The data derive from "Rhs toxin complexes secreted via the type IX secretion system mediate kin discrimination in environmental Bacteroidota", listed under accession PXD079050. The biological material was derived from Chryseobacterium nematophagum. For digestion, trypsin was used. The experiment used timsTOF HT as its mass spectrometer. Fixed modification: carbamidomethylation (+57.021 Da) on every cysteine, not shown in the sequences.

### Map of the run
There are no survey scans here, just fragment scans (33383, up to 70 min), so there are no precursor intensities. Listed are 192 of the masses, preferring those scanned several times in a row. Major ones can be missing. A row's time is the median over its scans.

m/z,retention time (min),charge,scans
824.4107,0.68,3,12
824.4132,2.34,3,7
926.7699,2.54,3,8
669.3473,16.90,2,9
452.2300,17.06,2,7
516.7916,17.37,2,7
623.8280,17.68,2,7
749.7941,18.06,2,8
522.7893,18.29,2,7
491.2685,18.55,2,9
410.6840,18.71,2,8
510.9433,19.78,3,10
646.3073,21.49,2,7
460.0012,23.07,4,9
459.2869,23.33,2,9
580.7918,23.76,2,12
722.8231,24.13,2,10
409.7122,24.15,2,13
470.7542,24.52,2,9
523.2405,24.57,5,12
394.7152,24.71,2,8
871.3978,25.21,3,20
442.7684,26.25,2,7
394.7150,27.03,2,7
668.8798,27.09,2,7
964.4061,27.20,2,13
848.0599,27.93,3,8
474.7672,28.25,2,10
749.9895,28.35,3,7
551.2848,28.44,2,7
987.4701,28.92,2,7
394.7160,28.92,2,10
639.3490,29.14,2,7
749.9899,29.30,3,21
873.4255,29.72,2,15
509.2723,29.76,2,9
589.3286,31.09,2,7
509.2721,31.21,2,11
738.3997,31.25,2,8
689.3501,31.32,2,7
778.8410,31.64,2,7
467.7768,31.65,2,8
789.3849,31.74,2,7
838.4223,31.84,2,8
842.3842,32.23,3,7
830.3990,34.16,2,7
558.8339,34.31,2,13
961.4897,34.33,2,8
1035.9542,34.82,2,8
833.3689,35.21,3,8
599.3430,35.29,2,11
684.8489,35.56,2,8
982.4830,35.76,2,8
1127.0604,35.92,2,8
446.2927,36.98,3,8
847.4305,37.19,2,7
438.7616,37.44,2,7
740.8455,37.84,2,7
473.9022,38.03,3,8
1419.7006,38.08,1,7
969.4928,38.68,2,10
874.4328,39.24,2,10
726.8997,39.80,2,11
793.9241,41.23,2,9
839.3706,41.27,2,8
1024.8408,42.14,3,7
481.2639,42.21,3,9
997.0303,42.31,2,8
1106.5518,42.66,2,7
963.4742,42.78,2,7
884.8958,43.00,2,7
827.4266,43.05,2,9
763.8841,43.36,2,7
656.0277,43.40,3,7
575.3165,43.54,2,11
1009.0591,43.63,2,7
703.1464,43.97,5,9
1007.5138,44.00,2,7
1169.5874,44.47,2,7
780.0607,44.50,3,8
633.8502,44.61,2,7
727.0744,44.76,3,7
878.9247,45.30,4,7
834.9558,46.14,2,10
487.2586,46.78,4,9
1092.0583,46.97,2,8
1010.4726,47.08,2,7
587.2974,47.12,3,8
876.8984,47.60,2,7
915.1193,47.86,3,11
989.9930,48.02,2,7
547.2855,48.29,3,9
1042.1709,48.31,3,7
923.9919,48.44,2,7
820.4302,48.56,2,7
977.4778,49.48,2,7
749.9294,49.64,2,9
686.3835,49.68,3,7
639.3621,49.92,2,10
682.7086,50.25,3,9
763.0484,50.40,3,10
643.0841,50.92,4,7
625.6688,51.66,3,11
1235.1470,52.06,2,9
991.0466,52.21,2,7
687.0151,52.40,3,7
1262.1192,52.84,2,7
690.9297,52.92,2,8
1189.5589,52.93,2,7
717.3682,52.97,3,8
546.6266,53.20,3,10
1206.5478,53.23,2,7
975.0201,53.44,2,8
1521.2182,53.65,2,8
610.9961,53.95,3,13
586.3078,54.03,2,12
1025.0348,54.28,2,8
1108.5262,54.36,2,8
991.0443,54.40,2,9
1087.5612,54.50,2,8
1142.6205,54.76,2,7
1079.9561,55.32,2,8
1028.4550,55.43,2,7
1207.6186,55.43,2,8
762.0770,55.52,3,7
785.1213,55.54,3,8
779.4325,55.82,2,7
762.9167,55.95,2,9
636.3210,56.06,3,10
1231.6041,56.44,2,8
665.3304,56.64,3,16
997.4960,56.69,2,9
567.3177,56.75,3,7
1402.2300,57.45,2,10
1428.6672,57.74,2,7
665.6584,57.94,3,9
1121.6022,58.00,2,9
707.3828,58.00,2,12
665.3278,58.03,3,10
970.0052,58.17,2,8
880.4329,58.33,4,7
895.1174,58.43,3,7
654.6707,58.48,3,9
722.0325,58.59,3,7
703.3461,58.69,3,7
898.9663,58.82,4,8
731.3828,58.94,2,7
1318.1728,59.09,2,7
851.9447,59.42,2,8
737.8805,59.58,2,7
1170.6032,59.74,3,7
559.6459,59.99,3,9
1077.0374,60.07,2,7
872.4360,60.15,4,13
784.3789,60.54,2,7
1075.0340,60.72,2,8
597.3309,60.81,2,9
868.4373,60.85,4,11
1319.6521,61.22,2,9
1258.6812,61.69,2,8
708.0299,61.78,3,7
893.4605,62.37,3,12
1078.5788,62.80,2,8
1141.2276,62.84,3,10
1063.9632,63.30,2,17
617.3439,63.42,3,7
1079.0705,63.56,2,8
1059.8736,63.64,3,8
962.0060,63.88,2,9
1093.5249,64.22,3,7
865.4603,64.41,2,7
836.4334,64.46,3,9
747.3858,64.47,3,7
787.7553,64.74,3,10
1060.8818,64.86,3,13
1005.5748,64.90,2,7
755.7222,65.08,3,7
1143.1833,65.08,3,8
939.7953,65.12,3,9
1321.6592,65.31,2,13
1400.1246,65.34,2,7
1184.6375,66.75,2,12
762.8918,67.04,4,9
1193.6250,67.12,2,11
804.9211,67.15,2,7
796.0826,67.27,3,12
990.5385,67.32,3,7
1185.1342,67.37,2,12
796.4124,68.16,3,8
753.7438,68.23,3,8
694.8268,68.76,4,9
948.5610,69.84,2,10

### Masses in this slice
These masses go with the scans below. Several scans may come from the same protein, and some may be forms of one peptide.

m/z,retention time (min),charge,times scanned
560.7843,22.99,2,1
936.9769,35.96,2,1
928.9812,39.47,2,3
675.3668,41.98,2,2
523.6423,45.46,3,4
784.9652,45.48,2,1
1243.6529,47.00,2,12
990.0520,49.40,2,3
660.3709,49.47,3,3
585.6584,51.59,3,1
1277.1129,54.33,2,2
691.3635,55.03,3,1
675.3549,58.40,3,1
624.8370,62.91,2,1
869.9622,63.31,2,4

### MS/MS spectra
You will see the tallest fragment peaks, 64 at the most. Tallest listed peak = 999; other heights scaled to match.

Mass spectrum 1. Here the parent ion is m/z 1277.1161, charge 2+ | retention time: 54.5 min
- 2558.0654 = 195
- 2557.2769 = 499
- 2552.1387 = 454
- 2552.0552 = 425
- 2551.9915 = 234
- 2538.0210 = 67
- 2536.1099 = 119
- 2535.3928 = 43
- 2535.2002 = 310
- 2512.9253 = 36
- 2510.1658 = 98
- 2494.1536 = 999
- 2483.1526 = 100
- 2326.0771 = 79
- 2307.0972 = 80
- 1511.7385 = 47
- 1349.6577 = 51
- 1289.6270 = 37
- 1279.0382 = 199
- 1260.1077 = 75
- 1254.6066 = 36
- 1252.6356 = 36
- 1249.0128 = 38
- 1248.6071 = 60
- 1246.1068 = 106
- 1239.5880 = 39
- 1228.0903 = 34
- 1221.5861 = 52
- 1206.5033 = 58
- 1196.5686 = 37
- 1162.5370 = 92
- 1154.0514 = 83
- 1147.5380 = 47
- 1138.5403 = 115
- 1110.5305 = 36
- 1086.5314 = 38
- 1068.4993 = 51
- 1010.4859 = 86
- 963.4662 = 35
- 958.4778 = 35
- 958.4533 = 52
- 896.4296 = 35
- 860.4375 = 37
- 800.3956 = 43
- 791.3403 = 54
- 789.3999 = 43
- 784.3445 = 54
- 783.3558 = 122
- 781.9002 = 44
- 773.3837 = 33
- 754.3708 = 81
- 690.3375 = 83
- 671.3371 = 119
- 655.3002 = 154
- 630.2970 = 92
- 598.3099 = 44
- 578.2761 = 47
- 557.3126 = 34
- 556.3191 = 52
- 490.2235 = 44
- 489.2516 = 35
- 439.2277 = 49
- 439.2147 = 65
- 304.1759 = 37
Leading candidate: LNSQIDTWQSELQNLQSEYEK
How sure: 99%
Protein: OmpH family outer membrane protein (D1631_04800, A0A3M7TJK4)
Identified fragments:
439.2147,y3
655.3002,y5
783.3558,y6
896.4296,y7
1010.4859,y8
1138.5403,y9
2326.0771,y19
556.3191,b5
671.3371,b6
958.4533,b8
1086.5314,b9
754.3708,b7-H2O
1068.4993,b9-H2O

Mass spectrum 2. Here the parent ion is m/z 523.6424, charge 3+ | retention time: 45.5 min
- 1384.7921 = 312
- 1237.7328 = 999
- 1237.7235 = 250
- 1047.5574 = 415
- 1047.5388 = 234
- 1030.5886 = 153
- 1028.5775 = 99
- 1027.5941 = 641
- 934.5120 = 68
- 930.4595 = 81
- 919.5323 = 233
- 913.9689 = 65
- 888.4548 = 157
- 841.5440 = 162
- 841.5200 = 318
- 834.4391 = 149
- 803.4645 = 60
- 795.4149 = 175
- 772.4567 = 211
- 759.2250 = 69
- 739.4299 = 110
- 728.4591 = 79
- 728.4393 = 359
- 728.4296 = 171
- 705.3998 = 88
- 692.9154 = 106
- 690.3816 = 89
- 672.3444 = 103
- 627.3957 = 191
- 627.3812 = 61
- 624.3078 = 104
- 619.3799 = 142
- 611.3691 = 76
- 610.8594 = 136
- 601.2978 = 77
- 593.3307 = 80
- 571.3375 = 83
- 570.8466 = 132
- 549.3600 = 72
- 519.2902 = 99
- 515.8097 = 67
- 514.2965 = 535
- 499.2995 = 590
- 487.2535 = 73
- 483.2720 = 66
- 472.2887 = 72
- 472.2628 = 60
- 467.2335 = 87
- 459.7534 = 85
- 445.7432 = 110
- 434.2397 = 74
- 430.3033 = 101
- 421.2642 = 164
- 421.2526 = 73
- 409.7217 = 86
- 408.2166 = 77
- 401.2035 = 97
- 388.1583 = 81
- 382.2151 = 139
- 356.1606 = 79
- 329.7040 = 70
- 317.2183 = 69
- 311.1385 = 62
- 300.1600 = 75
Leading candidate: ALFPIGELTKPQVR
How sure: 99%
Protein: tRNA-specific 2-thiouridylase MnmA (mnmA, A0A3M7LFG4)
Identified fragments:
499.2995,y4
627.3957,y5
728.4393,y6
841.5200,y7
421.2642,y7(2+)
1027.5941,y9
514.2965,y9(2+)
570.8466,y10(2+)
1237.7235,y11
1384.7921,y12
610.8594,y11-NH3(2+)
401.2035,int(GELT)

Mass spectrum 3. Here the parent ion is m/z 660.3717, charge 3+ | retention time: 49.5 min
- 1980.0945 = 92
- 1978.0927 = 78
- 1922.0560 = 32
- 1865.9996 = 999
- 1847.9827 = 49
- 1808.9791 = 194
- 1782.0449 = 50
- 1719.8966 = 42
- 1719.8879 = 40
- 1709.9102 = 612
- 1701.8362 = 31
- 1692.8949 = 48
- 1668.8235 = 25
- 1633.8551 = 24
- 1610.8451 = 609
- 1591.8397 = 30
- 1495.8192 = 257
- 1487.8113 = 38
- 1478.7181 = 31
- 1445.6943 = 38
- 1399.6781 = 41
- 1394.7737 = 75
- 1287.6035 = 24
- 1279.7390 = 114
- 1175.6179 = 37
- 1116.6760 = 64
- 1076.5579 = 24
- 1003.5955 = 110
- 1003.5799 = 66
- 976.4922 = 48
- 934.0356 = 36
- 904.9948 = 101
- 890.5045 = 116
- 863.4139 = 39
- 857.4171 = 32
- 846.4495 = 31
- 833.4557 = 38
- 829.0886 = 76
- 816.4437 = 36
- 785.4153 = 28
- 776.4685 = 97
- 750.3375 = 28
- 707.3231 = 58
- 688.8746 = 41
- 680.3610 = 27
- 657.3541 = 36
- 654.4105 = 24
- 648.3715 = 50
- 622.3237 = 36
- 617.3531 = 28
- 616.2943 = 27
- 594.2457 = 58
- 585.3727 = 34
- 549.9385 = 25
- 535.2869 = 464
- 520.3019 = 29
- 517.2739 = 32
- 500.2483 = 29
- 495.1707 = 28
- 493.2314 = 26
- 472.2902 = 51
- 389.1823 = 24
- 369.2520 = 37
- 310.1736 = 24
Leading candidate: IGVVDTDYILNKLPQYK
How sure: 99%
Protein: OmpH family outer membrane protein (D1631_04800, A0A3M7TJK4)
Identified fragments:
310.1736,y2
535.2869,y4
648.3715,y5
776.4685,y6
890.5045,y7
1003.5955,y8
1116.6760,y9
1279.7390,y10
1394.7737,y11
1495.8192,y12
1610.8451,y13
1709.9102,y14
1808.9791,y15
904.9948,y15(2+)
1865.9996,y16
369.2520,b4
863.4139,b8
976.4922,b9
517.2739,y4-H2O
688.8746,y11-H2O(2+)
1692.8949,y14-NH3
846.4495,y14-H2O(2+)
1847.9827,y16-H2O
657.3541,b12-H2O(2+)
389.1823,int(PQY)
493.2314,int(TDYI)
495.1707,int(DTDY)

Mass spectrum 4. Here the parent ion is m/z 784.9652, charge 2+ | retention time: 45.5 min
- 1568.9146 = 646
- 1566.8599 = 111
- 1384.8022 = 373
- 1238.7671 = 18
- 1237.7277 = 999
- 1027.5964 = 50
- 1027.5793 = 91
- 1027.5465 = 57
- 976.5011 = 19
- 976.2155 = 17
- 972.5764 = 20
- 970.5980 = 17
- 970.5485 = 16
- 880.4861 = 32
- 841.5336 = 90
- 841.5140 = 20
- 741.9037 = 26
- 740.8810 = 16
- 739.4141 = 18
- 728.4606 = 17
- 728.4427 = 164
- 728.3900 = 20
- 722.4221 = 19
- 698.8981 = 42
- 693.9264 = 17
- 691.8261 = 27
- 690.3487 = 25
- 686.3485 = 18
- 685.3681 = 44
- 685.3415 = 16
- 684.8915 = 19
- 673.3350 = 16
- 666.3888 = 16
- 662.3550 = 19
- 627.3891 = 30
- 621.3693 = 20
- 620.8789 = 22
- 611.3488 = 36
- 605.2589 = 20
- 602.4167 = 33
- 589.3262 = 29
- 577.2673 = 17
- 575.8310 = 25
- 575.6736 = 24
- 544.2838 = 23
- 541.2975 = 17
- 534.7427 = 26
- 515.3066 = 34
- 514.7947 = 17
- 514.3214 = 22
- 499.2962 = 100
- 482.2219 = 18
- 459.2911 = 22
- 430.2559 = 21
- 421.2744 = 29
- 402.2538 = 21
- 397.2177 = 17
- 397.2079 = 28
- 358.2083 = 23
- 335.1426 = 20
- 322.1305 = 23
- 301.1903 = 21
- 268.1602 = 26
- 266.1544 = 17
The same neutral mass as scan 2, in a different charge state and at about the same time. Recurring here: scan 2's y4, y5, y6, y7, y7(2+), y9, y11 and y12.
Leading candidate: ALFPIGELTKPQVR
How sure: 99%
Protein: tRNA-specific 2-thiouridylase MnmA (mnmA, A0A3M7LFG4)
Identified fragments:
402.2538,y3
499.2962,y4
627.3891,y5
728.4427,y6
841.5336,y7
421.2744,y7(2+)
1027.5964,y9
1237.7277,y11
1384.8022,y12
728.3900,b7
575.8310,b11-NH3(2+)
1568.9146,parent
397.2079,int(PIGE)

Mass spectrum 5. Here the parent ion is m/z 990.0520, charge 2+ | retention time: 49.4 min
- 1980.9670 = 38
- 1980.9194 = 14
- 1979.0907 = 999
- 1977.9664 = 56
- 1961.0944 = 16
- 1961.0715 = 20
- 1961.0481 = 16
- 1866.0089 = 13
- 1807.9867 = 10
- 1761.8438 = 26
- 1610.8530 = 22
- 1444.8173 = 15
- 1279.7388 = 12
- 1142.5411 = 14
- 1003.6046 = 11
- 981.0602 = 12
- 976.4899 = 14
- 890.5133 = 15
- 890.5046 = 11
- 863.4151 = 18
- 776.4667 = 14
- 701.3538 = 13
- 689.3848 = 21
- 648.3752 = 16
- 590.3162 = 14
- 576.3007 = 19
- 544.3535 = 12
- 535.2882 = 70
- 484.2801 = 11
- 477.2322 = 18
Same neutral mass as scan 3, at another charge and at about the same time. Shared peaks include scan 3's y4, y5, y6, y7, y8, y10, y13 and y16.
Leading candidate: IGVVDTDYILNKLPQYK
How sure: 99%
Protein: OmpH family outer membrane protein (D1631_04800, A0A3M7TJK4)
Identified fragments:
535.2882,y4
648.3752,y5
776.4667,y6
890.5133,y7
1003.6046,y8
1279.7388,y10
1610.8530,y13
1866.0089,y16
484.2801,b5
863.4151,b8
976.4899,b9
1444.8173,b13
689.3848,y11-NH3(2+)
981.0602,parent-H2O(2+)
1979.0907,parent

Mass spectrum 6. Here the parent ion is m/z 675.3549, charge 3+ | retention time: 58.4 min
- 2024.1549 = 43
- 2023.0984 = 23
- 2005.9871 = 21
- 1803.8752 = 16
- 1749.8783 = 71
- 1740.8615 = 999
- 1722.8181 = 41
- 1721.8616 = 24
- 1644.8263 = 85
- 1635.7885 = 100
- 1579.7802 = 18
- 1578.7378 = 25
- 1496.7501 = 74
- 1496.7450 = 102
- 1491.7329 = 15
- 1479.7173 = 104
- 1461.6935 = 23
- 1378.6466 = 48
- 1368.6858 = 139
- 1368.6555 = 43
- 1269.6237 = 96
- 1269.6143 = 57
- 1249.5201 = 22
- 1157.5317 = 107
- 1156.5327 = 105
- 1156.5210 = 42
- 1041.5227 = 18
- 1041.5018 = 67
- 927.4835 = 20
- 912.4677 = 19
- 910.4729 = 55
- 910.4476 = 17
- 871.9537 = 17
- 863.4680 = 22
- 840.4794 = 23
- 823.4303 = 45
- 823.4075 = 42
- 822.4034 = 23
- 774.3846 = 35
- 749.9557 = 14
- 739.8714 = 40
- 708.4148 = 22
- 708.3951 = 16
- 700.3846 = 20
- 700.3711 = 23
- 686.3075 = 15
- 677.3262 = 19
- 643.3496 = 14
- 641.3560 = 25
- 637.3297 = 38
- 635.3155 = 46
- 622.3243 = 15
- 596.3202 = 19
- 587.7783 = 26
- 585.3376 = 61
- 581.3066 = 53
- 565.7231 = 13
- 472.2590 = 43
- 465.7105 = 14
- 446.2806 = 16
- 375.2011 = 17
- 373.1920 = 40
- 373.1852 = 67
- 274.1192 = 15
Leading candidate: LGIPFQVIDMSDLYKER
How sure: 99%
Protein: tRNA-specific 2-thiouridylase MnmA (mnmA, A0A3M7LFG4)
Identified fragments:
708.3951,y5
823.4303,y6
910.4729,y7
1041.5018,y8
1156.5327,y9
1269.6143,y10
635.3155,y10(2+)
1368.6858,y11
1496.7450,y12
822.4034,y13(2+)
1740.8615,y14
927.4835,y15(2+)
1479.7173,y12-NH3
739.8714,y12-H2O(2+)
373.1852,int(PFQ)
375.2011,int(FQV)
472.2590,int(PFQV)
585.3376,int(PFQVI)
700.3711,int(PFQVID)
1157.5317,y9 M+1

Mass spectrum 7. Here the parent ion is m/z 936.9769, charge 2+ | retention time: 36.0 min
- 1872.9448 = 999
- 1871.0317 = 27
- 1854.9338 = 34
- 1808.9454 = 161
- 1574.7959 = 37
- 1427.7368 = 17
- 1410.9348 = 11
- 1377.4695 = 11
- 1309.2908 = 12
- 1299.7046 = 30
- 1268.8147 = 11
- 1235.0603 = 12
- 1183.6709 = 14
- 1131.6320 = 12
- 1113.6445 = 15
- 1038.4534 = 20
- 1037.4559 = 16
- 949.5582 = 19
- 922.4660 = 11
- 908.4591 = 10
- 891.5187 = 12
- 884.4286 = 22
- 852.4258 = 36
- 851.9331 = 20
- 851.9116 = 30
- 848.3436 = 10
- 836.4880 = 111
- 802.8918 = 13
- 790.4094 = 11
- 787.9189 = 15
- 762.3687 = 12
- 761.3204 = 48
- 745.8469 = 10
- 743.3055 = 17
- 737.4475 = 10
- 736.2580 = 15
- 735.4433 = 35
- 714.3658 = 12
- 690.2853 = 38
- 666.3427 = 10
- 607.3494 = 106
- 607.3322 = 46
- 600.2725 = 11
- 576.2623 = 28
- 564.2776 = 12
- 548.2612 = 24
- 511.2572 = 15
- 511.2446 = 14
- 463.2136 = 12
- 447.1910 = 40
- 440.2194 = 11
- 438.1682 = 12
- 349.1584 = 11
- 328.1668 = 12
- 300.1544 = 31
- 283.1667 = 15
Leading candidate: GLEM[+15.9949]GADAYITKPYSIK
How sure: 99%
Protein: Response regulator (D1632_09415, A0A3M7LCU6)
Identified fragments:
607.3494,y5
735.4433,y6
836.4880,y7
949.5582,y8
1183.6709,y10
851.9116,y15(2+)
908.4591,y16(2+)
300.1544,b3
447.1910,b4
690.2853,b7
761.3204,b8
1037.4559,b10
743.3055,b8-H2O
1872.9448,parent
1038.4534,b10 M+1

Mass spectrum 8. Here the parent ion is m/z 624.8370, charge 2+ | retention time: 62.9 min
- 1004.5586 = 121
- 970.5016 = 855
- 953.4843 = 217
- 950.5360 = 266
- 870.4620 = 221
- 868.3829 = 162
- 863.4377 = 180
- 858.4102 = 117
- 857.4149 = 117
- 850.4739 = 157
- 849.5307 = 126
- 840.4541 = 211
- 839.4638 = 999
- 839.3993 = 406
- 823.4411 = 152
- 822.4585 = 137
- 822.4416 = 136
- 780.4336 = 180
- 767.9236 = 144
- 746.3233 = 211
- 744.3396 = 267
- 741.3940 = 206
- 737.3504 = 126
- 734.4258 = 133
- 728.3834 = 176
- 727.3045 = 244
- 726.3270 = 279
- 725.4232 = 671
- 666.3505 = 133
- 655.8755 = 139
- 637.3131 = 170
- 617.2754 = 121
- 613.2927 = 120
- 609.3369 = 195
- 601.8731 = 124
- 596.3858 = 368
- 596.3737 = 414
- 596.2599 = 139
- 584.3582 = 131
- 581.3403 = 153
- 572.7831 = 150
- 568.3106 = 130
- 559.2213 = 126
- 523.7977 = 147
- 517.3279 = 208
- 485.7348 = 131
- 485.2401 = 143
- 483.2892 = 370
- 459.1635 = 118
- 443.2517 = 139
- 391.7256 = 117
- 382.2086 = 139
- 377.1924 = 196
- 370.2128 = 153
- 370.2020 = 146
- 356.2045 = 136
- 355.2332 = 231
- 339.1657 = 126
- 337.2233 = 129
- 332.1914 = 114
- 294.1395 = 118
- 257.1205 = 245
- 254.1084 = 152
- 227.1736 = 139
Leading candidate: LIQQIENMFI
How sure: 99%
Protein: Response regulator (D1632_09415, A0A3M7LCU6)
Identified fragments:
227.1736,b2
355.2332,b3
483.2892,b4
596.3737,b5
725.4232,b6
839.4638,b7
970.5016,b8
337.2233,b3-H2O
822.4416,b7-NH3
953.4843,b8-NH3

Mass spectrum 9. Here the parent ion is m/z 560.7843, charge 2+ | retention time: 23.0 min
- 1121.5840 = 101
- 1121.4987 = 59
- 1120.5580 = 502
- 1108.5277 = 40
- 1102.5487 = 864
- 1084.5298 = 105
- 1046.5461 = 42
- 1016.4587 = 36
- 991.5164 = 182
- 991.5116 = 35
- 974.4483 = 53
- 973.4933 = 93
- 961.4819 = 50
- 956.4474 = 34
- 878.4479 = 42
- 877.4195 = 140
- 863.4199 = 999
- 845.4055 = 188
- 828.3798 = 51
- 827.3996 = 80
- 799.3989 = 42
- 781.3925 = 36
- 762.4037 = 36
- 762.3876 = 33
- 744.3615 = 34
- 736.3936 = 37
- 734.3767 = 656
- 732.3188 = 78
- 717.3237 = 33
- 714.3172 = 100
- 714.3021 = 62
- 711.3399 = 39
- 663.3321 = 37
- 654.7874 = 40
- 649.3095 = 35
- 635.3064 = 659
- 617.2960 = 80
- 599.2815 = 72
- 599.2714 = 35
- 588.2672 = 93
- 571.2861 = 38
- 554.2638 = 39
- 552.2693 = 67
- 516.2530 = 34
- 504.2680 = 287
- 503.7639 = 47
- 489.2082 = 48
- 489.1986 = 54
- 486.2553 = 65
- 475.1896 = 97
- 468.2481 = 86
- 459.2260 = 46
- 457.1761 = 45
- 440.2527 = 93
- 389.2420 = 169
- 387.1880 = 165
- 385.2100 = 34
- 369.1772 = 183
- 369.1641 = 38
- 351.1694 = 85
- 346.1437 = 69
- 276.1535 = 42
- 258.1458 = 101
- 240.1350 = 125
Leading candidate: EKEVMDLEK
How sure: 99%
Protein: OmpH family outer membrane protein (D1631_04800, A0A3M7TJK4)
Identified fragments:
276.1535,y2
389.2420,y3
504.2680,y4
635.3064,y5
734.3767,y6
863.4199,y7
991.5116,y8
258.1458,b2
387.1880,b3
486.2553,b4
617.2960,b5
732.3188,b6
845.4055,b7
974.4483,b8
973.4933,y8-H2O
240.1350,b2-H2O
369.1772,b3-H2O
468.2481,b4-H2O
599.2815,b5-H2O
714.3172,b6-H2O
827.3996,b7-H2O
828.3798,b7-NH3
956.4474,b8-H2O
552.2693,parent-NH3(2+)
1120.5580,parent
346.1437,int(VMD)
459.2260,int(VMDL)
489.1986,int(MDLE)

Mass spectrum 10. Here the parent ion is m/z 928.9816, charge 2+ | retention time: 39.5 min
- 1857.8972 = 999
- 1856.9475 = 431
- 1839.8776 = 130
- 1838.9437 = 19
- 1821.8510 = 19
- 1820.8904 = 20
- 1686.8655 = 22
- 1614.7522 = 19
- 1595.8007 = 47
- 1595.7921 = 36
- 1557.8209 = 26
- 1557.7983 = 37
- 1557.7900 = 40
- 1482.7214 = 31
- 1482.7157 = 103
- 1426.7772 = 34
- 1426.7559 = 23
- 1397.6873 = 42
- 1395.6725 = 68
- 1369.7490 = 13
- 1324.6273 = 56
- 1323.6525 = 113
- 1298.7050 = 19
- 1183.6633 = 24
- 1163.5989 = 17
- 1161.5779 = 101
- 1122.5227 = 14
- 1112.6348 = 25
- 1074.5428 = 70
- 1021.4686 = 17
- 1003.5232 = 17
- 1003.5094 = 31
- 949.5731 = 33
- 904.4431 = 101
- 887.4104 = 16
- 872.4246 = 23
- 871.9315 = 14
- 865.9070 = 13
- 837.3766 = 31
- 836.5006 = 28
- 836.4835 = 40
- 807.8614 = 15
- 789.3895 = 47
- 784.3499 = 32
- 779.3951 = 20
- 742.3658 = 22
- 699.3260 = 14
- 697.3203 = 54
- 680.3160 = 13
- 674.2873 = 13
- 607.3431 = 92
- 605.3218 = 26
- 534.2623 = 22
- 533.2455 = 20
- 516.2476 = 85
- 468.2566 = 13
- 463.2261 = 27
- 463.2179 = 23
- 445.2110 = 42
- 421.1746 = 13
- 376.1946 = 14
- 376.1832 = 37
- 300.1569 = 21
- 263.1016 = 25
Compared with scan 7, the neutral mass is about 15.99 Da lighter. Shared peaks include scan 7's b3, y5, y7, y8 and y10. Shifted by that mass: scan 7's b7 to 674.2873, b10 to 1021.4686.
Leading candidate: GLEMGADAYITKPYSIK
How sure: 90%
Protein: Response regulator (D1632_09415, A0A3M7LCU6)
Identified fragments:
607.3431,y5
836.4835,y7
949.5731,y8
1112.6348,y9
1183.6633,y10
1298.7050,y11
1369.7490,y12
1426.7559,y13
1557.7983,y14
779.3951,y14(2+)
1686.8655,y15
300.1569,b3
674.2873,b7
1021.4686,b10
1122.5227,b11
1856.9475,parent

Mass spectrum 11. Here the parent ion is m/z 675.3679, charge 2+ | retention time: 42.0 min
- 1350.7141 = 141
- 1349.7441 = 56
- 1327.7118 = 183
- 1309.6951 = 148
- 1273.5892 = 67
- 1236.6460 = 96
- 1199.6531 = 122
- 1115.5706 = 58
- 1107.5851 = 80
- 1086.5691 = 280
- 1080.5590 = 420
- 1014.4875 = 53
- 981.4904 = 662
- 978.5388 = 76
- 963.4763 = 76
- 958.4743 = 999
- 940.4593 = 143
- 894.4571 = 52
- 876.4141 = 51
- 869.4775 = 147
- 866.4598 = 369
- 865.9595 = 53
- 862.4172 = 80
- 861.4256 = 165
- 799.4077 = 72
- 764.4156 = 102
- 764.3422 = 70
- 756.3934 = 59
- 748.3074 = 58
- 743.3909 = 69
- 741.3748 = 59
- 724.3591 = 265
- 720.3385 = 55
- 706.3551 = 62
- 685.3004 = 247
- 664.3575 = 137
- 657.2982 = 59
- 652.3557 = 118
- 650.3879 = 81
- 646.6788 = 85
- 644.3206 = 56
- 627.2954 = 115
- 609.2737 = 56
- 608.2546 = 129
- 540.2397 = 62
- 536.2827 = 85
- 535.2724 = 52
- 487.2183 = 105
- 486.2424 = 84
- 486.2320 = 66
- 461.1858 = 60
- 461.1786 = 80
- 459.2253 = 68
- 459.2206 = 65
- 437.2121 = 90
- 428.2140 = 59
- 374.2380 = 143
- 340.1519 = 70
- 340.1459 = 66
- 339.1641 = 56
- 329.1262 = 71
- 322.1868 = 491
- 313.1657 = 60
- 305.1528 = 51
Relative to scan 5, this peptide measures about 629.37 Da lighter. Shifted by that mass: that scan's y8 to 374.2380 (y3 here), y13 to 981.4904 (y8 here), y16 to 1236.6460 (y11 here).
Leading candidate: IGVVDTDYILNK
How sure: 99%
Protein: OmpH family outer membrane protein (D1631_04800, A0A3M7TJK4)
Identified fragments:
374.2380,y3
650.3879,y5
866.4598,y7
981.4904,y8
1080.5590,y9
1236.6460,y11
963.4763,y8-H2O

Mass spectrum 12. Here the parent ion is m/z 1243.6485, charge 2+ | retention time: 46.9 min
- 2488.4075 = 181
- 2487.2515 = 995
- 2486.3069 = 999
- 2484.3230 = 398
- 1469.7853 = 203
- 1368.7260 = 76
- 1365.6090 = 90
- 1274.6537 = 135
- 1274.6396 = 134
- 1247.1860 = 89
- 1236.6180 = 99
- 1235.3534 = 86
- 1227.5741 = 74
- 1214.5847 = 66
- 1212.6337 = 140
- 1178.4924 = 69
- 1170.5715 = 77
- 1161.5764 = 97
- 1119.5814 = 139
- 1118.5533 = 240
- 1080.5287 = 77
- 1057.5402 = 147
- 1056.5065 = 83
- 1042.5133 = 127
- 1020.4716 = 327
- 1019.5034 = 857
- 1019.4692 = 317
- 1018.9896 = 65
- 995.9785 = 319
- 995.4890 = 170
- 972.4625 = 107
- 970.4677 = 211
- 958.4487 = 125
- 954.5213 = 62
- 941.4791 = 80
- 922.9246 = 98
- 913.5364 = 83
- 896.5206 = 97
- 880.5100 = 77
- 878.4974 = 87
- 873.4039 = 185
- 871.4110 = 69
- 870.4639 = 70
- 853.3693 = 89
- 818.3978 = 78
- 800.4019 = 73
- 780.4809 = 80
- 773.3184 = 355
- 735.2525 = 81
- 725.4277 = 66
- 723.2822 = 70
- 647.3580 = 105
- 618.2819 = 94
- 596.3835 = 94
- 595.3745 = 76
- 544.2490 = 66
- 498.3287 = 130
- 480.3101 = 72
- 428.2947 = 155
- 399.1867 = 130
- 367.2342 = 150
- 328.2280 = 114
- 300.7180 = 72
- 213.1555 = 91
Leading candidate: not identified

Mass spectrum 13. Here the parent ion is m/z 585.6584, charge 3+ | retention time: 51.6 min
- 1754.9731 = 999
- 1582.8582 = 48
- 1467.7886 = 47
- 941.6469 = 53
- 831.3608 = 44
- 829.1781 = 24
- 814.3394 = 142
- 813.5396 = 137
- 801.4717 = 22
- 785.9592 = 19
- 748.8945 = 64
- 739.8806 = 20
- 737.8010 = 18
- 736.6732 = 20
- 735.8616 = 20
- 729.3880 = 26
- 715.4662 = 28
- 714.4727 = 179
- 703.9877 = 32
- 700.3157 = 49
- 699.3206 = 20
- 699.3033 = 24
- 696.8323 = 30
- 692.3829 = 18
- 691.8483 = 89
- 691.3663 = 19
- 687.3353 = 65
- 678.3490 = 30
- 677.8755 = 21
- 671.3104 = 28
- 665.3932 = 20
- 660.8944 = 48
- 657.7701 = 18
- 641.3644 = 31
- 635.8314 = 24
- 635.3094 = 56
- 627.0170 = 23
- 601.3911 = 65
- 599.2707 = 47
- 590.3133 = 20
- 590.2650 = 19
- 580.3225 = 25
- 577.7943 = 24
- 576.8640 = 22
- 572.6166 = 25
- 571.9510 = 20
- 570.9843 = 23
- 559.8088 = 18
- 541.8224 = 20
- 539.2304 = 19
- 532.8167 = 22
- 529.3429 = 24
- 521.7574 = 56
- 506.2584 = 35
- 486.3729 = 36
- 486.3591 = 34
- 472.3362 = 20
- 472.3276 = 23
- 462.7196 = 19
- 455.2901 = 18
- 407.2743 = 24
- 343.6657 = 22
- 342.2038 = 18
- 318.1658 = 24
Leading candidate: RYDYTDKVLDILLK
How sure: 99%
Protein: OmpH family outer membrane protein (D1631_04800, A0A3M7TJK4)
Identified fragments:
486.3591,y4
601.3911,y5
714.4727,y6
813.5396,y7
407.2743,y7(2+)
941.6469,y8
660.8944,y11(2+)
699.3033,b5
814.3394,b6
577.7943,b9(2+)
635.3094,b10(2+)
691.8483,b11(2+)
462.7196,b7-H2O(2+)
739.8806,b12-NH3(2+)
671.3104,a5
1754.9731,parent
342.2038,int(LDI)

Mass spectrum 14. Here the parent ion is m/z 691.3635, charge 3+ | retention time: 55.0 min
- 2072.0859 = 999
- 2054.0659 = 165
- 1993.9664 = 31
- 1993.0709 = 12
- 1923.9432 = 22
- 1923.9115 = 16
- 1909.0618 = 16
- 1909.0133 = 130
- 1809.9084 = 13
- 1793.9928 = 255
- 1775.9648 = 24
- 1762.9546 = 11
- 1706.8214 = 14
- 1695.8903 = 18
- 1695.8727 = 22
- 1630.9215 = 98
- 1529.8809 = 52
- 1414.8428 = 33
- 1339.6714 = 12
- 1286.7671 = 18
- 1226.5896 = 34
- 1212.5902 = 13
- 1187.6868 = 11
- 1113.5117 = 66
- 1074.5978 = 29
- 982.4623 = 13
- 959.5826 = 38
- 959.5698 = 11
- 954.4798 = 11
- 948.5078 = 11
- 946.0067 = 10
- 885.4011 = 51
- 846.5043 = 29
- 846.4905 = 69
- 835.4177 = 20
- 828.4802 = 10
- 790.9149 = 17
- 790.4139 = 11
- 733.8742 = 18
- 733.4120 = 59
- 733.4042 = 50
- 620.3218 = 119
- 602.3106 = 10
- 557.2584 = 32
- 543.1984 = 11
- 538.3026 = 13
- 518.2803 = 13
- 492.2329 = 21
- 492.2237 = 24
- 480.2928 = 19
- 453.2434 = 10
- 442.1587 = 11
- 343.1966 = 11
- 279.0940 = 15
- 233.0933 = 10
Leading candidate: YDYTDKVLDILLKDTEK
How sure: 99%
Protein: OmpH family outer membrane protein (D1631_04800, A0A3M7TJK4)
Identified fragments:
492.2329,y4
620.3218,y5
733.4120,y6
846.4905,y7
959.5826,y8
480.2928,y8(2+)
1074.5978,y9
1187.6868,y10
1286.7671,y11
1414.8428,y12
1529.8809,y13
1630.9215,y14
1793.9928,y15
1909.0133,y16
279.0940,b2
442.1587,b3
543.1984,b4
885.4011,b7
1113.5117,b9
557.2584,b9(2+)
1226.5896,b10
1339.6714,b11
1695.8903,b14
602.3106,y5-H2O
828.4802,y7-H2O
1775.9648,y15-H2O
946.0067,y16-H2O(2+)
954.4798,b16-H2O(2+)
2072.0859,parent
343.1966,int(DKV)

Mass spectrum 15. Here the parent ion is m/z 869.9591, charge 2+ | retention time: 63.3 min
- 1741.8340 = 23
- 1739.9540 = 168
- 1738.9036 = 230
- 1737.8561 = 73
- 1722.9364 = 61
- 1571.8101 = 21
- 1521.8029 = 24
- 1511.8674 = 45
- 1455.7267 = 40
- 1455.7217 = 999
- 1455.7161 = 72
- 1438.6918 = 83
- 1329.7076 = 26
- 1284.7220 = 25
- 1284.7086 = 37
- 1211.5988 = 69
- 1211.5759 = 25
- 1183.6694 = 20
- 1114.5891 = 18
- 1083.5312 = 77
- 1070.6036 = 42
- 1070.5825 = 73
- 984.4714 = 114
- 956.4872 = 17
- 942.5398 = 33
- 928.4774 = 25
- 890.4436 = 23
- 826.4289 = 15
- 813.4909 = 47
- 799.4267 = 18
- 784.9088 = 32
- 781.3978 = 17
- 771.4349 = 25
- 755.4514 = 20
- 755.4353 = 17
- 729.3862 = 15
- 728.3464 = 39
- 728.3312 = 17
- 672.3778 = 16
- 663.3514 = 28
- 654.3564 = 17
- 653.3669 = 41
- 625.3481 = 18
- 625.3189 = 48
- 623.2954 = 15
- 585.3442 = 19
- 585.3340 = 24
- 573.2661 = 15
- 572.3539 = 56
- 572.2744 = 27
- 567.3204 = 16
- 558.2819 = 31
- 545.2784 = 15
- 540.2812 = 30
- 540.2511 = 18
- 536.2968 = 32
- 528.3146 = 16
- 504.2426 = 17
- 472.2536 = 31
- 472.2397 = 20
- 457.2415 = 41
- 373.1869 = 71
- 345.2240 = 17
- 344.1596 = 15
Relative to scan 6, the neutral mass is about 285.14 Da lighter. Shifted by that mass: that scan's y7 to 625.3189 (y5 here), y10 to 984.4714 (y8 here), y11 to 1083.5312 (y9 here), y12 to 1211.5988 (y10 here), y14 to 1455.7161 (y12 here).
Leading candidate: LGIPFQVIDMSDLYK
How sure: 90%
Protein: tRNA-specific 2-thiouridylase MnmA (mnmA, A0A3M7LFG4)
Identified fragments:
625.3189,y5
984.4714,y8
1083.5312,y9
1211.5988,y10
1455.7161,y12
784.9088,y13(2+)
528.3146,b5
755.4514,b7
1114.5891,b10
1438.6918,y12-NH3
1738.9036,parent

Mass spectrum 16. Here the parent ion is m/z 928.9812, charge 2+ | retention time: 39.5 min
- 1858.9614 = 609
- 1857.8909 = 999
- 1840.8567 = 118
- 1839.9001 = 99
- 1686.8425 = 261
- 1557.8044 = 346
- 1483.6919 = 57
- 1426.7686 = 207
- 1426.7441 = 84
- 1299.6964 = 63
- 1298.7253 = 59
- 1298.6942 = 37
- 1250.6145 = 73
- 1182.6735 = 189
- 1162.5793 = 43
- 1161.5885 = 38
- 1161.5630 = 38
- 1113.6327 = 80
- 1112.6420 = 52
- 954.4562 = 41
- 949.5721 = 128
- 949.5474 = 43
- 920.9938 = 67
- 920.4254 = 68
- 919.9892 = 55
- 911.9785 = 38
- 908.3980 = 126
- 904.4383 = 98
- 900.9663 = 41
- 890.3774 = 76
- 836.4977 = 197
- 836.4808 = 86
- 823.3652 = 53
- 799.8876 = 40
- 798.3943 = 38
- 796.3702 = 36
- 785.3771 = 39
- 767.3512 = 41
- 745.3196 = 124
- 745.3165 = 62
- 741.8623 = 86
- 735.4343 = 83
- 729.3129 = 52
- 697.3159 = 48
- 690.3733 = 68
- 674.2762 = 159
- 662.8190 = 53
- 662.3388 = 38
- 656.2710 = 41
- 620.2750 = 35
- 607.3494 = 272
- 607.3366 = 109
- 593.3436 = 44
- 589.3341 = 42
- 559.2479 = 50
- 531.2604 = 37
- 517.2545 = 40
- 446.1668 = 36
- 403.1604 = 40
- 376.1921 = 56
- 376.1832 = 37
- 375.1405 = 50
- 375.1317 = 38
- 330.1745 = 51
The same precursor as scan 10 and at about the same time. The peaks in common include that scan's y5, y7, y8, y9, y11, y13, y14 and y15.
Leading candidate: GLEMGADAYITKPYSIK
How sure: 99%
Protein: Response regulator (D1632_09415, A0A3M7LCU6)
Identified fragments:
607.3494,y5
735.4343,y6
836.4808,y7
949.5721,y8
1112.6420,y9
1298.6942,y11
1426.7686,y13
1557.8044,y14
1686.8425,y15
559.2479,b6
674.2762,b7
745.3196,b8
908.3980,b9
1250.6145,b12
589.3341,y5-H2O
656.2710,b7-H2O
890.3774,b9-H2O
531.2604,a6
919.9892,parent-H2O(2+)
375.1317,int(MGAD)

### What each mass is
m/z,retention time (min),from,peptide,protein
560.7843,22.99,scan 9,EKEVMDLEK,OmpH family outer membrane protein (A0A3M7TJK4)
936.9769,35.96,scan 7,GLEM[+15.9949]GADAYITKPYSIK,Response regulator (A0A3M7LCU6)
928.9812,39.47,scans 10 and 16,GLEMGADAYITKPYSIK,Response regulator (A0A3M7LCU6)
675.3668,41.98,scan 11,IGVVDTDYILNK,OmpH family outer membrane protein (A0A3M7TJK4)
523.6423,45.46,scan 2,ALFPIGELTKPQVR,mnmA
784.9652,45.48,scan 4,ALFPIGELTKPQVR,mnmA
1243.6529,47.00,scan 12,unknown,-
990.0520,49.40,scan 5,IGVVDTDYILNKLPQYK,OmpH family outer membrane protein (A0A3M7TJK4)
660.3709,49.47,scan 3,IGVVDTDYILNKLPQYK,OmpH family outer membrane protein (A0A3M7TJK4)
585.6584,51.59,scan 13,RYDYTDKVLDILLK,OmpH family outer membrane protein (A0A3M7TJK4)
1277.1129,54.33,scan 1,LNSQIDTWQSELQNLQSEYEK,OmpH family outer membrane protein (A0A3M7TJK4)
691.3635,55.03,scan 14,YDYTDKVLDILLKDTEK,OmpH family outer membrane protein (A0A3M7TJK4)
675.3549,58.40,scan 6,LGIPFQVIDMSDLYKER,mnmA
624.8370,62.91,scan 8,LIQQIENMFI,Response regulator (A0A3M7LCU6)
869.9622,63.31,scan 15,LGIPFQVIDMSDLYK,mnmA

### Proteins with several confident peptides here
- Scans 1, 3, 5, 9, 11, 13 and 14: 6 peptides of OmpH family outer membrane protein (D1631_04800, A0A3M7TJK4). These scans cover residues 24-40, 46-66, 87-95 and 157-174 of its 184 residues.
- Scans 2, 4, 6 and 15: 3 peptides of tRNA-specific 2-thiouridylase MnmA (mnmA, A0A3M7LFG4). These scans cover residues 62-78 and 167-180 of its 395 residues.
- Scans 7, 8, 10 and 16: 2 peptides of Response regulator (D1632_09415, A0A3M7LCU6). These scans cover residues 93-109 and 111-120 of its 120 residues.